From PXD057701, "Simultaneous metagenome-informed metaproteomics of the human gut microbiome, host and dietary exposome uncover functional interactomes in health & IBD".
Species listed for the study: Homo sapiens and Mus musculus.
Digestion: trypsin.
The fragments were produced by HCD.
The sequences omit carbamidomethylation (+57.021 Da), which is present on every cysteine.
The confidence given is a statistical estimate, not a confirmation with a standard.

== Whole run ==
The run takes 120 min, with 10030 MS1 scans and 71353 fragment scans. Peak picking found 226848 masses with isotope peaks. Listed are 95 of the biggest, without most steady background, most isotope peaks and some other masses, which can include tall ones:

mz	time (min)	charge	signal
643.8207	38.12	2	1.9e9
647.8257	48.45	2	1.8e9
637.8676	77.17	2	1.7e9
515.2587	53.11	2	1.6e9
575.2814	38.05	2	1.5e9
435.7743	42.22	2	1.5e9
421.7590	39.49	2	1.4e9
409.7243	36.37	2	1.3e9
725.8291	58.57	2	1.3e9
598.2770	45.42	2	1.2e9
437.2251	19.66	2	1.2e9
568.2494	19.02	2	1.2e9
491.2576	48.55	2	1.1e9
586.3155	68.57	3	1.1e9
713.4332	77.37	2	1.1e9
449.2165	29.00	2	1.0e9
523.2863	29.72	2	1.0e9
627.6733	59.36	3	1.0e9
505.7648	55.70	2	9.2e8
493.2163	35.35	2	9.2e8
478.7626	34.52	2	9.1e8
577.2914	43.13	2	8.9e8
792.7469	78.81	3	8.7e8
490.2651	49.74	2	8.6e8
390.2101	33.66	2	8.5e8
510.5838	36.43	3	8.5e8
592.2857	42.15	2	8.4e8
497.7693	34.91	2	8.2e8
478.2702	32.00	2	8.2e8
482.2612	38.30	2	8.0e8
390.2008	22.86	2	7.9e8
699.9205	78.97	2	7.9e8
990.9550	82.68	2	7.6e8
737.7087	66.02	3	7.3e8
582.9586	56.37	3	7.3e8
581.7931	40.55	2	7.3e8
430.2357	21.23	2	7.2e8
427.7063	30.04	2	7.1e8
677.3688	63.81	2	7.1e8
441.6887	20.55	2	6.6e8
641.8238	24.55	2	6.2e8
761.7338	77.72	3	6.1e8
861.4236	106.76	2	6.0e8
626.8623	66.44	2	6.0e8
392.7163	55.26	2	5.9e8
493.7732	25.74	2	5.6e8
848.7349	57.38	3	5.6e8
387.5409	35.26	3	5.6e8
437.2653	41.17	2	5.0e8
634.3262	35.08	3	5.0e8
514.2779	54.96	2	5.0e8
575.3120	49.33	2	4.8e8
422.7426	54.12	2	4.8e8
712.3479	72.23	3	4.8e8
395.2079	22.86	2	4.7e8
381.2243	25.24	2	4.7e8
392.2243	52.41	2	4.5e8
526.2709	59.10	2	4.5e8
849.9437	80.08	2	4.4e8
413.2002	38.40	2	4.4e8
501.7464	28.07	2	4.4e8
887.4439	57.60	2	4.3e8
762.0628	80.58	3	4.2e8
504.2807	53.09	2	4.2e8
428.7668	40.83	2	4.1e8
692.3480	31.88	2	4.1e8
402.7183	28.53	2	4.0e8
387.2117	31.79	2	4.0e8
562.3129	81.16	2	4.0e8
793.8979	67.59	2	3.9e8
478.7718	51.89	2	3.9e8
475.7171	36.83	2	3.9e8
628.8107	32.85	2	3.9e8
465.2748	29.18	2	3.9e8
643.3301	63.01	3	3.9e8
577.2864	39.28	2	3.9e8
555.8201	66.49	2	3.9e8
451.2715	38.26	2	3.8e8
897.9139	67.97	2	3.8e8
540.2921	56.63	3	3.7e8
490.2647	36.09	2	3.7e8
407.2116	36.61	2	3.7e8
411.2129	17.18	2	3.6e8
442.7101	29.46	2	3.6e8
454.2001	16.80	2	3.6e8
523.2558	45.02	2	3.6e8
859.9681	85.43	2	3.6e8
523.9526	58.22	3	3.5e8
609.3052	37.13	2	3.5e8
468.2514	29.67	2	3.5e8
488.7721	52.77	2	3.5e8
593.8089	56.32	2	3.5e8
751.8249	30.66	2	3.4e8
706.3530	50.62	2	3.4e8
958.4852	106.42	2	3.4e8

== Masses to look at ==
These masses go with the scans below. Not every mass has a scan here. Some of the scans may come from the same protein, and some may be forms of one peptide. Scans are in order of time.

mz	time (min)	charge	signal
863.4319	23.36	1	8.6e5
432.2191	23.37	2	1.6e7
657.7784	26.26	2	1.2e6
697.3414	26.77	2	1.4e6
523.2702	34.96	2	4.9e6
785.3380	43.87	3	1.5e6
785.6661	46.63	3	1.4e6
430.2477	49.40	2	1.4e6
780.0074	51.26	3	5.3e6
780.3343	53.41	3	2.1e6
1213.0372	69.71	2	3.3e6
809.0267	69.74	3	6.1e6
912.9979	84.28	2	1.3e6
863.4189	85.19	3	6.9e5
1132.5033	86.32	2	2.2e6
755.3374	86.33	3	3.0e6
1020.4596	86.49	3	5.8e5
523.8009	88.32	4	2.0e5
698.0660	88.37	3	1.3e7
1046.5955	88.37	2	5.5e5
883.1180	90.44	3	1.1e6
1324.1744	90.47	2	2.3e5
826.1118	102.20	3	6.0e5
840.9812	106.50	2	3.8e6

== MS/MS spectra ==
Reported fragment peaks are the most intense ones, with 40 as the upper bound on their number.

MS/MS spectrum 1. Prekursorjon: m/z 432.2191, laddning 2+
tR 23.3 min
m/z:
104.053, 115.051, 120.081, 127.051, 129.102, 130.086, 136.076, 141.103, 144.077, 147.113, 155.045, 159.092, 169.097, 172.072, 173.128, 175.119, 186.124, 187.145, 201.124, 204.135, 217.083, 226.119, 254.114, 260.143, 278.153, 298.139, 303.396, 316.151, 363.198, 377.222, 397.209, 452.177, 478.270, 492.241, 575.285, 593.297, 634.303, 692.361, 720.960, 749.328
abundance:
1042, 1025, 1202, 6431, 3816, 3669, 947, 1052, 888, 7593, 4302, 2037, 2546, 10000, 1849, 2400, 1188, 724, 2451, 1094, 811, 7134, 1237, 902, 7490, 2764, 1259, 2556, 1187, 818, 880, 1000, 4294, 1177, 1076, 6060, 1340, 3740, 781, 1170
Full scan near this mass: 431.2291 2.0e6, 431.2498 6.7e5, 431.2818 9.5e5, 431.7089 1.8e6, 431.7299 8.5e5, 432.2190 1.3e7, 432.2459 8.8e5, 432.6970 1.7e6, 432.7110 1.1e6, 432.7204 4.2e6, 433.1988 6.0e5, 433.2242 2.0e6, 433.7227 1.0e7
Fragment ions: immonium M = 104.05, y1-H2O = 129.10, y1-NH3 = 130.09, a2 = 144.08, y1 = 147.11, b2-NH3 = 155.05, b2 = 172.07, int TV-CO = 173.13, int TV = 201.12, int DT = 217.08, b3-NH3 = 254.11, y2-H2O = 260.14, y2 = 278.15, int VDT-H2O = 298.14, int VDT = 316.15, y3 = 377.22, y4 = 478.27, y5-H2O = 575.29, y5 = 593.30, y6 = 692.36
Candidate sequences:
- GNVDTVMK 99%

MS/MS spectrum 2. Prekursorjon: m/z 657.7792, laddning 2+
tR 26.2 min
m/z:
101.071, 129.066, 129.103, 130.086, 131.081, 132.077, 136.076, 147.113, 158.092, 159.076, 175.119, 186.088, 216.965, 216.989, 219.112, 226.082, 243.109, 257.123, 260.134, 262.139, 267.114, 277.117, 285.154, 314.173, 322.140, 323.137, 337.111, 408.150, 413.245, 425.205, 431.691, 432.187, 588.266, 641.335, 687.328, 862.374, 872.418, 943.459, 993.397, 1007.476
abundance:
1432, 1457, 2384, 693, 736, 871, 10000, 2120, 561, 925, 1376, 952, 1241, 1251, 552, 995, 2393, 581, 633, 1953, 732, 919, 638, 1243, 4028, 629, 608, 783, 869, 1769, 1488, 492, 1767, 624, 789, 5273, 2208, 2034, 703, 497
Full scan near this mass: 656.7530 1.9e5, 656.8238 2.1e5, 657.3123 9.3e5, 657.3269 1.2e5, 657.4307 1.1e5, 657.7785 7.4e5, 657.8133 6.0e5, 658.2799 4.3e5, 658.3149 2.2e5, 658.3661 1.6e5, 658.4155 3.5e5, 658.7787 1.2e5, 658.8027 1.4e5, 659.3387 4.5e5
Fragment ions: immonium Q = 101.07, y1-H2O = 129.10, y1-NH3 = 130.09, a2 = 131.08, immonium Y = 136.08, y1 = 147.11, b2 = 159.08, int QN = 243.11, b3 = 322.14, y7^2 = 431.69, y5-NH3 = 588.27, y7 = 862.37
Candidate sequences:
- SAYMPCDTQNK 70%

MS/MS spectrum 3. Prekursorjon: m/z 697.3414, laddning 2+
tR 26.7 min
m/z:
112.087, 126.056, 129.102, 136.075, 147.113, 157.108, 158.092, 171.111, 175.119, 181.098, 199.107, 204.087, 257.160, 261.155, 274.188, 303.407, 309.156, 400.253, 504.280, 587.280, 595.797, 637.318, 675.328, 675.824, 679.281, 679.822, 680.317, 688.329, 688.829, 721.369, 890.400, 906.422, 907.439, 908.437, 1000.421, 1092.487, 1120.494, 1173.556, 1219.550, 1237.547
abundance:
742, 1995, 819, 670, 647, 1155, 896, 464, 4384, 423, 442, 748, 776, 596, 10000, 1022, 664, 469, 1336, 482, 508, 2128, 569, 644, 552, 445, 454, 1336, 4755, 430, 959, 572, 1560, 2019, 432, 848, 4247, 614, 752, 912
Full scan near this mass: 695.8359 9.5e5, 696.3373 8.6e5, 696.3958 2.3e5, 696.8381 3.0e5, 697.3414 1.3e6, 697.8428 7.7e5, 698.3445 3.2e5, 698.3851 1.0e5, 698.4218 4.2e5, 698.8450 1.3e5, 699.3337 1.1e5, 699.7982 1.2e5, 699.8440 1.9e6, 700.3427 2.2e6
Fragment ions: immonium R-NH3 = 112.09, y1-H2O = 157.11, y1-NH3 = 158.09, y1 = 175.12, y2-NH3 = 257.16, y2 = 274.19, y4 = 504.28, precursor-H2O^2 = 688.33, precursor-NH3^2 = 688.83, b5 = 890.40, b7 = 1120.49, b8 = 1219.55
Candidate sequences:
- RN[+203.0794]WTETEVR 80%
- RNWT[+203.0794]ETEVR 5%
The fragments leave the site open.

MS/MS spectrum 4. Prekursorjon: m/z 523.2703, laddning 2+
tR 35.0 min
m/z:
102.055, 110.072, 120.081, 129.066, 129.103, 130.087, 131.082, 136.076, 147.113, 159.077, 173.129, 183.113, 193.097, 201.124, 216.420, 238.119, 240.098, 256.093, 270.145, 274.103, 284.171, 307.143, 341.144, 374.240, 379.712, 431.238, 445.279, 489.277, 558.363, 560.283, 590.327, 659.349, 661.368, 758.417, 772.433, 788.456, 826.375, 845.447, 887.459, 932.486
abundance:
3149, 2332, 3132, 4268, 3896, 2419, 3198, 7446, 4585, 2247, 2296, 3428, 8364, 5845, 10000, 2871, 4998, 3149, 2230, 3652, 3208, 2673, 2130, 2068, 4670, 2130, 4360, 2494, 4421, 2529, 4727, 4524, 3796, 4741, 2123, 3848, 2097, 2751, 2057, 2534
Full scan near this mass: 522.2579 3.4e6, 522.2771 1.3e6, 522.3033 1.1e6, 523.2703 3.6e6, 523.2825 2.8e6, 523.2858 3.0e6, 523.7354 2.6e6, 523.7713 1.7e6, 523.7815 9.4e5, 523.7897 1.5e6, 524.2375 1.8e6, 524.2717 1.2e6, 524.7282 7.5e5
Fragment ions: immonium E = 102.06, immonium H = 110.07, immonium F = 120.08, y1-H2O = 129.10, y1-NH3 = 130.09, a2 = 131.08, y1 = 147.11, b2 = 159.08, b3-H2O = 256.09, b3 = 274.10, y2 = 284.17, y3 = 431.24, y4 = 560.28, y5 = 659.35, y6 = 772.43, y7 = 887.46
Candidate sequences:
- ASDLVEFHK 99%
Another precursor seems to contribute: LSSPATLNSR (2+, m/z 523.29): b2 = 201.12, y4 = 489.28, y5 = 590.33, y7 = 758.42, y8 = 845.45

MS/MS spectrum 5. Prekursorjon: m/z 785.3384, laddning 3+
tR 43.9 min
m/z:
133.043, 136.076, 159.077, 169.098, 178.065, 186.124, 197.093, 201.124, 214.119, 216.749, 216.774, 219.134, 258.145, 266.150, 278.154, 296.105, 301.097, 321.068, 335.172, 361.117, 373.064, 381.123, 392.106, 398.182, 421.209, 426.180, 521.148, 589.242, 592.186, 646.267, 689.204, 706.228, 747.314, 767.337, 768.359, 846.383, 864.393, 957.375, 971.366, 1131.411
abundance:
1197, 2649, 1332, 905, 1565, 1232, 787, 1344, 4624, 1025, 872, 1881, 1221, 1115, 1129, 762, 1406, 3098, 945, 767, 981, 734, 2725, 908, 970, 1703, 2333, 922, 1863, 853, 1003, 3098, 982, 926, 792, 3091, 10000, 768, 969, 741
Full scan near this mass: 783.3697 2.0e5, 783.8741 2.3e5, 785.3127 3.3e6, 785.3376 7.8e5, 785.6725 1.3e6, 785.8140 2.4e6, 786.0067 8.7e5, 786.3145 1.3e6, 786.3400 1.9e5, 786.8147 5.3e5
Fragment ions: a2 = 186.12, y3^2 = 197.09, b2 = 214.12, y2 = 278.15, y16^2 = 957.38
Candidate sequences:
- VNVQFNNGEHGFNNQDM[+15.9949]DMK 50%
- VNVQFNNGEHGFNNQDMDM[+15.9949]K 10%
The fragments leave the site open.

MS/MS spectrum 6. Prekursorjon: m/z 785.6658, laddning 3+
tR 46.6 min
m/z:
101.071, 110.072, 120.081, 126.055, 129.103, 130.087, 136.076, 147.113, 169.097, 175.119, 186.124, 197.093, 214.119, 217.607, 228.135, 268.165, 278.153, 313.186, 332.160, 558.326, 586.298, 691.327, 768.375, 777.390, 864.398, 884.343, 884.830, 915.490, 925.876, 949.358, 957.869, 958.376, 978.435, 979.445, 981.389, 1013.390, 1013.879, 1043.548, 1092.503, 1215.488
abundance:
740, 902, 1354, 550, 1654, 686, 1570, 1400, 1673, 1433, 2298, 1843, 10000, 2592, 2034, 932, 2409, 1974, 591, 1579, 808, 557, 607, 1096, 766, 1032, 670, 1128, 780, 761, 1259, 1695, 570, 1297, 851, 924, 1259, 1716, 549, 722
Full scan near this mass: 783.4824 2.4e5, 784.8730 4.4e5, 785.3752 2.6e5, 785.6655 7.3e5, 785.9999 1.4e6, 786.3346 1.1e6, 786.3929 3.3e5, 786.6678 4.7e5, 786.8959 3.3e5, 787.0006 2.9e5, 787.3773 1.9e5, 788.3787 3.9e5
Fragment ions: immonium Q = 101.07, immonium H = 110.07, immonium F = 120.08, y1-H2O = 129.10, y1-NH3 = 130.09, y1 = 147.11, a2 = 186.12, y3^2 = 197.09, b2 = 214.12, int VQ = 228.14, y2 = 278.15, b3 = 313.19, y15^2 = 884.34, y16-CH4SO^2 = 925.88, y16-NH3^2 = 949.36, y16^2 = 957.87, y16^2 isotope = 958.38, y17-NH3^2 = 1013.39, y10 = 1215.49
Candidate sequences:
- VNVQFNN[+0.9840]GEHGFNNQDM[+15.9949]DMK 65%
- VNVQFN[+0.9840]NGEHGFNNQDM[+15.9949]DMK 10%
The fragments leave the site open.

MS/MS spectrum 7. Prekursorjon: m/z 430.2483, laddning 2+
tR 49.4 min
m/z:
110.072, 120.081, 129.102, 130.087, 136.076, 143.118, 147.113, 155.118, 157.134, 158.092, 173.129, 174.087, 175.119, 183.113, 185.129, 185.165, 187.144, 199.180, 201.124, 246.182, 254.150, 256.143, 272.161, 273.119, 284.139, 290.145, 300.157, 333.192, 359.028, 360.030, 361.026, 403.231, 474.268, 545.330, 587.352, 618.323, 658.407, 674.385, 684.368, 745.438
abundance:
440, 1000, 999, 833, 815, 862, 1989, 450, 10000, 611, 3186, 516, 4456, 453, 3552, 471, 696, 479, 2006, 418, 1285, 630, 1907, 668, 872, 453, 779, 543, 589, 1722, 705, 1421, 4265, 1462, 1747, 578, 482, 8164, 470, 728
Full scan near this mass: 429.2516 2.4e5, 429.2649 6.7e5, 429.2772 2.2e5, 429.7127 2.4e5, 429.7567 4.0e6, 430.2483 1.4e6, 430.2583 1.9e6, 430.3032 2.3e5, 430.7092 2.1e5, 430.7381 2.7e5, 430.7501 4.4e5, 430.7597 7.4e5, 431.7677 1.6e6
Fragment ions: none
Candidate sequences: unassigned

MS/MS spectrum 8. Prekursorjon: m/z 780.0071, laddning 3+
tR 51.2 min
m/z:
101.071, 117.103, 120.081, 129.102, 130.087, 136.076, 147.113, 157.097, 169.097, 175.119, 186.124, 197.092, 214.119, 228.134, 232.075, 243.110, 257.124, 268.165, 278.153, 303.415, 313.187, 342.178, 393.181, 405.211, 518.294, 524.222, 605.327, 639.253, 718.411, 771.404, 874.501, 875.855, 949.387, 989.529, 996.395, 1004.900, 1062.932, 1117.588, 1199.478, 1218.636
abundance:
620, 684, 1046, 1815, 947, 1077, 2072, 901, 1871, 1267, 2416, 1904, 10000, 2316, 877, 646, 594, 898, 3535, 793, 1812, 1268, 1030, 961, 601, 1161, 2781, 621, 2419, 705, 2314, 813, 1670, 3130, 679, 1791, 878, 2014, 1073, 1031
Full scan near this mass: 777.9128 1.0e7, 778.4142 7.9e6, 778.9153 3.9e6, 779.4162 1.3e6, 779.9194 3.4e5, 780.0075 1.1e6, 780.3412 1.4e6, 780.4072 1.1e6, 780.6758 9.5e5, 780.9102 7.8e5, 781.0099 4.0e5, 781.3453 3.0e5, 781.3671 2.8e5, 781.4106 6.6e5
Fragment ions: immonium Q = 101.07, immonium F = 120.08, y1-H2O = 129.10, y1-NH3 = 130.09, y1 = 147.11, a2 = 186.12, y3^2 = 197.09, b2 = 214.12, int VQ = 228.13, int NQ = 243.11, y2 = 278.15, b3 = 313.19, int NVQ = 342.18, y3 = 393.18, y4 = 524.22, y5 = 639.25, y15^2 = 875.86, y16^2 = 949.39, y17-NH3^2 = 1004.90, y18^2 = 1062.93, y10 = 1199.48
Candidate sequences:
- VNVQFNNGEHGFNNQDMDMK 99%

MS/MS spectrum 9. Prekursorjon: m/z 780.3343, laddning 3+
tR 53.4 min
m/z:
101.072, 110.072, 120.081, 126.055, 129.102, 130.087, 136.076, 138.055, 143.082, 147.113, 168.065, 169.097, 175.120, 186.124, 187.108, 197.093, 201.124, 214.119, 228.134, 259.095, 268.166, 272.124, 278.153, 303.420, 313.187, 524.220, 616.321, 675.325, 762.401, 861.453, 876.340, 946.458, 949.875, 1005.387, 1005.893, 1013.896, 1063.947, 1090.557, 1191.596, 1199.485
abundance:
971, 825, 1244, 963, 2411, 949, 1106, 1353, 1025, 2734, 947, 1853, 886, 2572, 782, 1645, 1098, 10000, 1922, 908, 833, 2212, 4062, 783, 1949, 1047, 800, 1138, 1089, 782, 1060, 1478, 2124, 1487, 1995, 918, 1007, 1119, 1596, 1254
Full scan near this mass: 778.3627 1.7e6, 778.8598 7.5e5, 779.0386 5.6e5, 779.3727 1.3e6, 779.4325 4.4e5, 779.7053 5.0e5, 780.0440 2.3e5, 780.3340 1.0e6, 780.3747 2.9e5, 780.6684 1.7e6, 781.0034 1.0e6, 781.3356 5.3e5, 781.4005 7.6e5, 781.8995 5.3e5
Compared with scan 8, this peptide measures about 0.98 Da heavier. Recurring here: scan 8's b2, b3, y1, y2, y3^2, y4 and y10. Moved by the same mass, divided by the ion's charge: scan 8's y15^2 to 876.34, y16^2 to 949.88.
Fragment ions: immonium Q = 101.07, immonium H = 110.07, immonium F = 120.08, y1-H2O = 129.10, y1-NH3 = 130.09, y1 = 147.11, a2 = 186.12, y3^2 = 197.09, b2 = 214.12, int VQ = 228.13, y2 = 278.15, b3 = 313.19, y4 = 524.22, y15^2 = 876.34, y16^2 = 949.88, y17-NH3^2 = 1005.39, y17-NH3^2 isotope = 1005.89, y17^2 = 1013.90, y10 = 1199.49
Candidate sequences:
- VNVQFNN[+0.9840]GEHGFNNQDMDMK 70%
- VNVQFN[+0.9840]NGEHGFNNQDMDMK 15%
The fragments leave the site open.

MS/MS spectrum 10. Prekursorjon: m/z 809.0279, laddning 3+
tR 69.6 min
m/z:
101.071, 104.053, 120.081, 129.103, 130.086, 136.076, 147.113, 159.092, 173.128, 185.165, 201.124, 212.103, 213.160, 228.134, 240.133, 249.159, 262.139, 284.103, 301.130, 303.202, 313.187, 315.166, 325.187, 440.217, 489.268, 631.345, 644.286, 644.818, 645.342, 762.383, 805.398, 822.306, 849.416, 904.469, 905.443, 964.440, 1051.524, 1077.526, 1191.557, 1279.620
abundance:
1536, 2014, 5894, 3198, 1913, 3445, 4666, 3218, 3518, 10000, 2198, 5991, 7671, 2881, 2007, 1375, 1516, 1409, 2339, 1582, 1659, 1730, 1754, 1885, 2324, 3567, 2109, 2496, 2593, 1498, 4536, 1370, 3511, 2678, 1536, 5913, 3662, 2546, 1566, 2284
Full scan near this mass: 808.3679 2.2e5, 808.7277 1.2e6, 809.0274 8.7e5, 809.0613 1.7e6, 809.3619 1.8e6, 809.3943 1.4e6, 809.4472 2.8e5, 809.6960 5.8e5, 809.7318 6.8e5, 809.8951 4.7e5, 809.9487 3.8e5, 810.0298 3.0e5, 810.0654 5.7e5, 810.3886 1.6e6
Fragment ions: immonium Q = 101.07, immonium M = 104.05, y1-H2O = 129.10, y1-NH3 = 130.09, immonium Y = 136.08, y1 = 147.11, immonium W = 159.09, b2-NH3 = 284.10, b2 = 301.13, y3 = 303.20, int PNL = 325.19, int PNLD = 440.22, y6 = 631.35, y12^2 = 644.82, y7 = 762.38, b6 = 822.31, y8 = 849.42, y9 = 964.44, y10 = 1077.53, y11 = 1191.56
Candidate sequences:
- WNYDQDVDTPNLDSMAQEGVK 99%

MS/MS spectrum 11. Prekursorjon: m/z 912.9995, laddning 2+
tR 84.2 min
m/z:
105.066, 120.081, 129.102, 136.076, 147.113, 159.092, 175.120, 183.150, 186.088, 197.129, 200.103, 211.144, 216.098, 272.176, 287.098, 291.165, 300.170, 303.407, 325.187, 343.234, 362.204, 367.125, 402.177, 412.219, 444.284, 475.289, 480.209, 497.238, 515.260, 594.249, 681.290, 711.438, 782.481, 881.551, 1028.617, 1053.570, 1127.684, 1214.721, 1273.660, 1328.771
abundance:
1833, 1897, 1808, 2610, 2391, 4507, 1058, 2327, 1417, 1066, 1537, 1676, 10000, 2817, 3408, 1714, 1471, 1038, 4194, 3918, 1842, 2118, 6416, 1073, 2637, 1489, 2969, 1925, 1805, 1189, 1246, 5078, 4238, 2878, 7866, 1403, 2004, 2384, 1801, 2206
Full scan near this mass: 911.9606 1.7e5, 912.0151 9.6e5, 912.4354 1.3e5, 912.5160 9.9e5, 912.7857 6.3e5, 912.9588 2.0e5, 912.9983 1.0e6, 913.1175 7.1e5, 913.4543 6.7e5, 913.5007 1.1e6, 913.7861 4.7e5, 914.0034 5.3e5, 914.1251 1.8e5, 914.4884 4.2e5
Fragment ions: immonium F = 120.08, y1-H2O = 129.10, y1 = 147.11, int PL-CO = 183.15, int PV = 197.13, int PL = 211.14, b3 = 287.10, int PLN = 325.19, y3 = 343.23, b4-NH3 = 367.13, int PLNS = 412.22, y4 = 444.28, b5-NH3 = 480.21, b5 = 497.24, b6-NH3 = 594.25, b7-NH3 = 681.29, y7 = 711.44, y8 = 782.48, y9 = 881.55, y10 = 1028.62, y11 = 1127.68, y12 = 1214.72, y13 = 1328.77
Candidate sequences:
- NGN[+0.9840]PLNSVFVAPAVTPVK 50%
- N[+0.9840]GNPLNSVFVAPAVTPVK 40%
The fragments leave the site open.

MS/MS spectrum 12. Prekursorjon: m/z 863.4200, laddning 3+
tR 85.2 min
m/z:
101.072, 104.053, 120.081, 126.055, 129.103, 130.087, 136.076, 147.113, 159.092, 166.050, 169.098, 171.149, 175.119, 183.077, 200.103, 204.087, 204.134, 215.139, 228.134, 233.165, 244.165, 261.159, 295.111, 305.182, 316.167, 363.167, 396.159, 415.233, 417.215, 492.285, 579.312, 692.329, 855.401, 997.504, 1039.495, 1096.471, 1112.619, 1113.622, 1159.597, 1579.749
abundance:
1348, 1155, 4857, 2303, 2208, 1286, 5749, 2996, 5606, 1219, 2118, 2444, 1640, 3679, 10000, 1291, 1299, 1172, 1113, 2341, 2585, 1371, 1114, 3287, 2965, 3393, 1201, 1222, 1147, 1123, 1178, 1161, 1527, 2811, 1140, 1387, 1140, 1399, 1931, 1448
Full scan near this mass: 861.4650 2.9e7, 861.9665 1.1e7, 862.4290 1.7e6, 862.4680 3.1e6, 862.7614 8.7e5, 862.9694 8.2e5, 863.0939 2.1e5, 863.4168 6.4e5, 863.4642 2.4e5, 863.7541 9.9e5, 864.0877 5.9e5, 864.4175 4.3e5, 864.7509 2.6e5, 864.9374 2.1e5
Fragment ions: immonium Q = 101.07, immonium M = 104.05, immonium F = 120.08, y1-H2O = 129.10, y1-NH3 = 130.09, immonium Y = 136.08, y1 = 147.11, int PA = 169.10, b2-NH3 = 183.08, b2 = 200.10, y2 = 204.13, int TL = 215.14, int YM = 295.11, y3 = 305.18, int PAF = 316.17, b3 = 363.17, int YMT = 396.16, int PAFV = 415.23, int TPAF = 417.22, y18^2 = 997.50, y10 = 1159.60, y14 = 1579.75
Candidate sequences:
- AQYMTPAFVTMTSPCHFTLVTGK 90%

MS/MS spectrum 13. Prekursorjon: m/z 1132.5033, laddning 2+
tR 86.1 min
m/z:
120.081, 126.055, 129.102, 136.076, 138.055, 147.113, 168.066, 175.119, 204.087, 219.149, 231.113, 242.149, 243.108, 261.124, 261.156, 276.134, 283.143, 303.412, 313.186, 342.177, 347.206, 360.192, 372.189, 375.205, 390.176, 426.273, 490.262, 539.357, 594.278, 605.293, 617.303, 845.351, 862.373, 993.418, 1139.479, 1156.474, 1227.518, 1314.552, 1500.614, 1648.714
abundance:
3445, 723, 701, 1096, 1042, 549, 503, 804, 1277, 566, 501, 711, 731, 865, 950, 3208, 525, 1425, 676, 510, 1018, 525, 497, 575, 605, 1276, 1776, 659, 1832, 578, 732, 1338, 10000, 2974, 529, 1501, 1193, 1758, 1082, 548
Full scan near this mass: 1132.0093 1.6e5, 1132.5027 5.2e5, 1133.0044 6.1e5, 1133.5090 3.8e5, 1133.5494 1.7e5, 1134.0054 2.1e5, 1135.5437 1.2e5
Fragment ions: immonium F = 120.08, y1-H2O = 129.10, immonium Y = 136.08, y1 = 147.11, int QN = 243.11, y2 = 261.16, b3 = 276.13, int VGGQ = 342.18, a4 = 347.21, y3-NH3 = 372.19, b4 = 375.21, int GGQF = 390.18, y4 = 490.26, y5 = 605.29, b7 = 617.30, y7-NH3 = 845.35, y7 = 862.37, y8 = 993.42, y9 = 1156.47, y10 = 1227.52, y11 = 1314.55, y12 = 1500.61
Candidate sequences:
- AGFVGGQFWSAYMPCDTQNK 99%

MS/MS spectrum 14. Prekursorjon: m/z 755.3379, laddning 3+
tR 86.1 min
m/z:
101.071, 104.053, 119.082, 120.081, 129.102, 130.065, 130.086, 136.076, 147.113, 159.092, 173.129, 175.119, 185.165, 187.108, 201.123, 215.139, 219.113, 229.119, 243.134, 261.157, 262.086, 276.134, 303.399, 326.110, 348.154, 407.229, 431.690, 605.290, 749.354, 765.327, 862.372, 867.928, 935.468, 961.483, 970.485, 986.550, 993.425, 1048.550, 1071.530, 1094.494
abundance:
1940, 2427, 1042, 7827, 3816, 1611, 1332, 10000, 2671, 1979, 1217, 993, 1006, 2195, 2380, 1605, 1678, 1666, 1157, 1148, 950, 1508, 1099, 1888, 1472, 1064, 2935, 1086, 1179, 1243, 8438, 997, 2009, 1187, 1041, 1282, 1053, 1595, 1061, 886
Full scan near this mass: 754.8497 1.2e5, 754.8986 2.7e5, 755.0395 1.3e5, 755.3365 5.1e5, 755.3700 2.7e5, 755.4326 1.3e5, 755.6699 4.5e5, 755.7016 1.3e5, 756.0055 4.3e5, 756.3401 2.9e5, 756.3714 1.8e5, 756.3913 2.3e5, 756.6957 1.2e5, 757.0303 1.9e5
The same neutral mass as scan 13, in a different charge state and at about the same time. Shared peaks include that scan's b3, y1, y2, y5, y7 and y8.
Fragment ions: a2 = 101.07, immonium M = 104.05, immonium F = 120.08, y1-H2O = 129.10, y1-NH3 = 130.09, immonium Y = 136.08, y1 = 147.11, immonium W = 159.09, y2 = 261.16, b3 = 276.13, y7^2 = 431.69, y5 = 605.29, y6 = 765.33, y7 = 862.37, y8 = 993.43
Candidate sequences:
- AGFVGGQFWSAYMPCDTQNK 90%

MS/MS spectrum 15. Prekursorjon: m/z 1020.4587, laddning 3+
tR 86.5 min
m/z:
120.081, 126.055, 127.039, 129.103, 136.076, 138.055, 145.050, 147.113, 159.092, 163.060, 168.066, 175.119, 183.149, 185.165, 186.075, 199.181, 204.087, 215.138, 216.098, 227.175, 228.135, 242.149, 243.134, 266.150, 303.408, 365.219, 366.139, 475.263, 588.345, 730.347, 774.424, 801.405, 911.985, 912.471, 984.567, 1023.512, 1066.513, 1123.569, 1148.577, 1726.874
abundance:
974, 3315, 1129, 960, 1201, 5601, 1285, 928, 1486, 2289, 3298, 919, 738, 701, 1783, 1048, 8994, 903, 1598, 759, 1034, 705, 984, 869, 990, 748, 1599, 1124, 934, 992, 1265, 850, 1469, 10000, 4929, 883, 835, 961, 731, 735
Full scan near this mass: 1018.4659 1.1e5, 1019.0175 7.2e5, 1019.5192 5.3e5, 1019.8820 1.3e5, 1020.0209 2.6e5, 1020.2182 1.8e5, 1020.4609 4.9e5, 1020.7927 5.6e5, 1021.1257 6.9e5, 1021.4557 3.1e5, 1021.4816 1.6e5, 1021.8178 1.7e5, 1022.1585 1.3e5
Fragment ions: none
Candidate sequences: no confident match

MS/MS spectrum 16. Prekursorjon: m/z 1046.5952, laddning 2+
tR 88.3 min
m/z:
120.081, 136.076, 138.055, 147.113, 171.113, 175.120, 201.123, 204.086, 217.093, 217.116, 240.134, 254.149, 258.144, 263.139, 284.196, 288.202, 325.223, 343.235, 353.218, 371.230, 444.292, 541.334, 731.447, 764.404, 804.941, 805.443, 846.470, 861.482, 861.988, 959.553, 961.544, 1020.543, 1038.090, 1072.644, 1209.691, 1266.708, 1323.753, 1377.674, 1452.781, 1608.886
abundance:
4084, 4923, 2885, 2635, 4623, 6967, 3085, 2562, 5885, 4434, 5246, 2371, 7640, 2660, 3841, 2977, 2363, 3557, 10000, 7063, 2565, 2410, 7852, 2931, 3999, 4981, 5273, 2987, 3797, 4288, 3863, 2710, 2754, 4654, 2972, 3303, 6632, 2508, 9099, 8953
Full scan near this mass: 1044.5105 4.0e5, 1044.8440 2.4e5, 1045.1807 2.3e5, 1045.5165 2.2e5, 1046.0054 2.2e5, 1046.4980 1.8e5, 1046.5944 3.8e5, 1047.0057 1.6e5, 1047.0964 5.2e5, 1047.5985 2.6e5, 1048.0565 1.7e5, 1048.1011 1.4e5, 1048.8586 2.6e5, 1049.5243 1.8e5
Fragment ions: b2 = 171.11, y1 = 175.12, int SL = 201.12, b3-H2O = 240.13, b3 = 258.14, int LIG = 284.20, y2 = 288.20, a4 = 343.24, b4-H2O = 353.22, b4 = 371.23, y4 = 444.29, b6 = 541.33, y7 = 731.45, y16^2 = 804.94, y16^2 isotope = 805.44, y8 = 846.47, y17^2 = 861.48, y17^2 isotope = 861.99, y9 = 959.55, y19^2 = 961.54, b11 = 1020.54, precursor-NH3^2 = 1038.09, y10 = 1072.64, y11 = 1209.69, y12 = 1266.71, y13 = 1323.75, y14 = 1452.78, y16 = 1608.89
Candidate sequences:
- VASLIGVEGGHLIDSSLGVLR 99%

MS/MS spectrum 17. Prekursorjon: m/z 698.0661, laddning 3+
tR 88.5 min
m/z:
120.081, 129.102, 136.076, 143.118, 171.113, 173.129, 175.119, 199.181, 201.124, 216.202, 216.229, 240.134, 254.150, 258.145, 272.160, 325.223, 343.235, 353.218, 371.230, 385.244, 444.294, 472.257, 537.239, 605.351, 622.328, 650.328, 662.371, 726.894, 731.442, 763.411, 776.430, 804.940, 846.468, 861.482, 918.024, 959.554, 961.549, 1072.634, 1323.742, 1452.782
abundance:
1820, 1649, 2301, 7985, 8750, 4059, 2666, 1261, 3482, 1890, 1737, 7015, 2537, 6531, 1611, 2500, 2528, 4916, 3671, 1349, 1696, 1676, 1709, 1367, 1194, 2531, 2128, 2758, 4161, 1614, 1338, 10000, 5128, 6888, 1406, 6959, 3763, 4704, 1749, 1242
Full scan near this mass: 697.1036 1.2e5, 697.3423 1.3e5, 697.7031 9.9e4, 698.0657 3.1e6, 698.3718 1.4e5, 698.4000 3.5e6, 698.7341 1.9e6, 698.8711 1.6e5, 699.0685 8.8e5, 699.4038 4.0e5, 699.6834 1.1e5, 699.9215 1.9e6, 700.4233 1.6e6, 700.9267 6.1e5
The same neutral mass as scan 16, in a different charge state and at about the same time. Recurring here: scan 16's y8, y9, y10, y13, y14, y16^2, y17^2 and y19^2.
Fragment ions: a2 = 143.12, b2 = 171.11, int SL-CO = 173.13, y1 = 175.12, int SL = 201.12, b3-H2O = 240.13, int ASL-H2O = 254.15, b3 = 258.15, int ASL = 272.16, a4 = 343.24, b4-H2O = 353.22, b4 = 371.23, int ASLI = 385.24, y4 = 444.29, y11^2 = 605.35, y13^2 = 662.37, y14^2 = 726.89, y7 = 731.44, y15^2 = 776.43, y16^2 = 804.94, y8 = 846.47, y17^2 = 861.48, y18^2 = 918.02, y9 = 959.55, y19^2 = 961.55, y10 = 1072.63, y13 = 1323.74, y14 = 1452.78
Candidate sequences:
- VASLIGVEGGHLIDSSLGVLR 99%

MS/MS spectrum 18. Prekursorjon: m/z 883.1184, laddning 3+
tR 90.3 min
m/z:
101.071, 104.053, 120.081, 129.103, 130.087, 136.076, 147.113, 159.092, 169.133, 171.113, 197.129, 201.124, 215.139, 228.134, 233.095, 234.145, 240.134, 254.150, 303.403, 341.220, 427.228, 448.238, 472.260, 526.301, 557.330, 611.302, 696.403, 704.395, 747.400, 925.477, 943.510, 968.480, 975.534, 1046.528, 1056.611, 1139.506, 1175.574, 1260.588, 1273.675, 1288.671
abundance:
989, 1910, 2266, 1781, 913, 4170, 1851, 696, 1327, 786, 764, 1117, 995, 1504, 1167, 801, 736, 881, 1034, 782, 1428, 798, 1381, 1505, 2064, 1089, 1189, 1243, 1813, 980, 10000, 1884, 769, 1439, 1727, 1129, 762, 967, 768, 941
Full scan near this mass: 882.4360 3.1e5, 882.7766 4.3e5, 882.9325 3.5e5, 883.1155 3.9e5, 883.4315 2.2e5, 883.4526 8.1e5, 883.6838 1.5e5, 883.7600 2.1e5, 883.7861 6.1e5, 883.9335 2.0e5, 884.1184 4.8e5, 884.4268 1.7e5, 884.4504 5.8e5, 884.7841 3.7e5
Fragment ions: immonium M = 104.05, y1-H2O = 129.10, y1-NH3 = 130.09, immonium Y = 136.08, y1 = 147.11, int PV-CO = 169.13, b2 = 171.11, int PV = 197.13, int VT = 201.12, b3 = 228.13, int TM = 233.10, y2 = 234.15, int PVG = 254.15, int AVGL = 341.22, b6 = 427.23, y4 = 448.24, y9^2 = 472.26, b7 = 526.30, int PVGLED = 611.30, b9 = 696.40, y7 = 747.40, b12 = 925.48, y9 = 943.51, y10 = 1056.61, b15 = 1260.59, y12 = 1288.67
Candidate sequences:
- VAGAGAVGLGGDYDGVTMLPVGLEDVSK 99%

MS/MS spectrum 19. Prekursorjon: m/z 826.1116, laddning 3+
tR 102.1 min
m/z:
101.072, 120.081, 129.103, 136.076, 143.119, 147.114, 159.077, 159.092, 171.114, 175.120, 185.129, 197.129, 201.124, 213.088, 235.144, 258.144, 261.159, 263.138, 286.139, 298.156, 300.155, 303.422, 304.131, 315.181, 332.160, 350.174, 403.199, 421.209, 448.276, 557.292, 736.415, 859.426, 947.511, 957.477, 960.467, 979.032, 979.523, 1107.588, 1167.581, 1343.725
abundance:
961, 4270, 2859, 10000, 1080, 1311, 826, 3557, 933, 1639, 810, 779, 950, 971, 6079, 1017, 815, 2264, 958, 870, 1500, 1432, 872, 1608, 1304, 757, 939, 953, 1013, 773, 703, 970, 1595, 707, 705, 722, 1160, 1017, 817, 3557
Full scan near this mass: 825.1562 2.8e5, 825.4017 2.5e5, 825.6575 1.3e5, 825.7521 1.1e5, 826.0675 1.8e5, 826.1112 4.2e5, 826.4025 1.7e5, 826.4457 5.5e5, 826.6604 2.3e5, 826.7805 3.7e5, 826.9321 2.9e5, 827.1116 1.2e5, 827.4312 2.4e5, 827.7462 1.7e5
Fragment ions: y1-H2O = 129.10, immonium Y = 136.08, int AV-CO = 143.12, y1 = 147.11, int SA = 159.08, immonium W = 159.09, int AV = 171.11, int AI = 185.13, int IS = 201.12, a2 = 235.14, int SAV = 258.14, b2 = 263.14, int VAD = 286.14, int ADL = 300.16, int WK = 315.18, b3-H2O = 332.16, b3 = 350.17, b4-H2O = 403.20, b4 = 421.21, y4 = 448.28, y13^2 = 736.42, y9 = 947.51, y17^2 = 979.03, y20^2 = 1107.59, y12 = 1343.73
Candidate sequences:
- VYSAVADLWKPWLGEEAISTLK 90%

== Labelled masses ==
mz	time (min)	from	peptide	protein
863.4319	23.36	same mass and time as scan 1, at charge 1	GNVDTVMK	Enpp7
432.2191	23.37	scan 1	GNVDTVMK	Enpp7
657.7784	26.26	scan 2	SAYMPCDTQNK (uncertain)	Dpep1, if the peptide is right
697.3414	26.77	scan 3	RN[+203.0794]WTETEVR (site uncertain)	Dpep1
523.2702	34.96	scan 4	ASDLVEFHK	Enpp7
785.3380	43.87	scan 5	VNVQFNNGEHGFNNQDM[+15.9949]DMK (only a guess)	Enpp7, if the peptide is right
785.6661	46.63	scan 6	VNVQFNN[+0.9840]GEHGFNNQDM[+15.9949]DMK (uncertain)	Enpp7, if the peptide is right
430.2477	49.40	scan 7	unassigned	-
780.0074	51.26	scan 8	VNVQFNNGEHGFNNQDMDMK	Enpp7
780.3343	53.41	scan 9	VNVQFNN[+0.9840]GEHGFNNQDMDMK (site uncertain)	Enpp7
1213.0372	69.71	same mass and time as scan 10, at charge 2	WNYDQDVDTPNLDSMAQEGVK	Enpp7
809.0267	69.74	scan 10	WNYDQDVDTPNLDSMAQEGVK	Enpp7
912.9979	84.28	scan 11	NGN[+0.9840]PLNSVFVAPAVTPVK (site uncertain)	Smpdl3a
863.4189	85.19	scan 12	AQYMTPAFVTMTSPCHFTLVTGK	Enpp7
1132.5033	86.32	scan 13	AGFVGGQFWSAYMPCDTQNK	Dpep1
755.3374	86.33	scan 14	AGFVGGQFWSAYMPCDTQNK	Dpep1
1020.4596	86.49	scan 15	unassigned	-
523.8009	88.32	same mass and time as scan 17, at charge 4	VASLIGVEGGHLIDSSLGVLR	Dpep1
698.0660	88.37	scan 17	VASLIGVEGGHLIDSSLGVLR	Dpep1
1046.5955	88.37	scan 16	VASLIGVEGGHLIDSSLGVLR	Dpep1
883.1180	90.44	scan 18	VAGAGAVGLGGDYDGVTMLPVGLEDVSK	Dpep1
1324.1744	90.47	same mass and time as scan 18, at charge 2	VAGAGAVGLGGDYDGVTMLPVGLEDVSK	Dpep1
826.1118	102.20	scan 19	VYSAVADLWKPWLGEEAISTLK	Smpdl3a
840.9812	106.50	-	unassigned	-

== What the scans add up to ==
- Scans 1, 4, 8, 9, 10 and 12: 5 peptides of Ectonucleotide pyrophosphatase/phosphodiesterase family member 7 (Enpp7, Q3TIW9, Mus musculus). These scans cover residues 40-83, 171-178, 253-261 and 341-360 of its 439 residues. Scans 5 and 6 may belong here too.
- Scans 3, 13, 14, 16, 17 and 18: 4 peptides of Dipeptidase 1 (Dpep1, P31428, Mus musculus). These scans cover residues 73-92, 134-154, 293-320 and 331-339 of its 410 residues. Scan 2 may belong here too.
- Scans 11 and 19: 2 peptides of Cyclic GMP-AMP phosphodiesterase SMPDL3A (Smpdl3a, P70158, Mus musculus). These scans cover residues 164-185 and 303-320 of its 445 residues.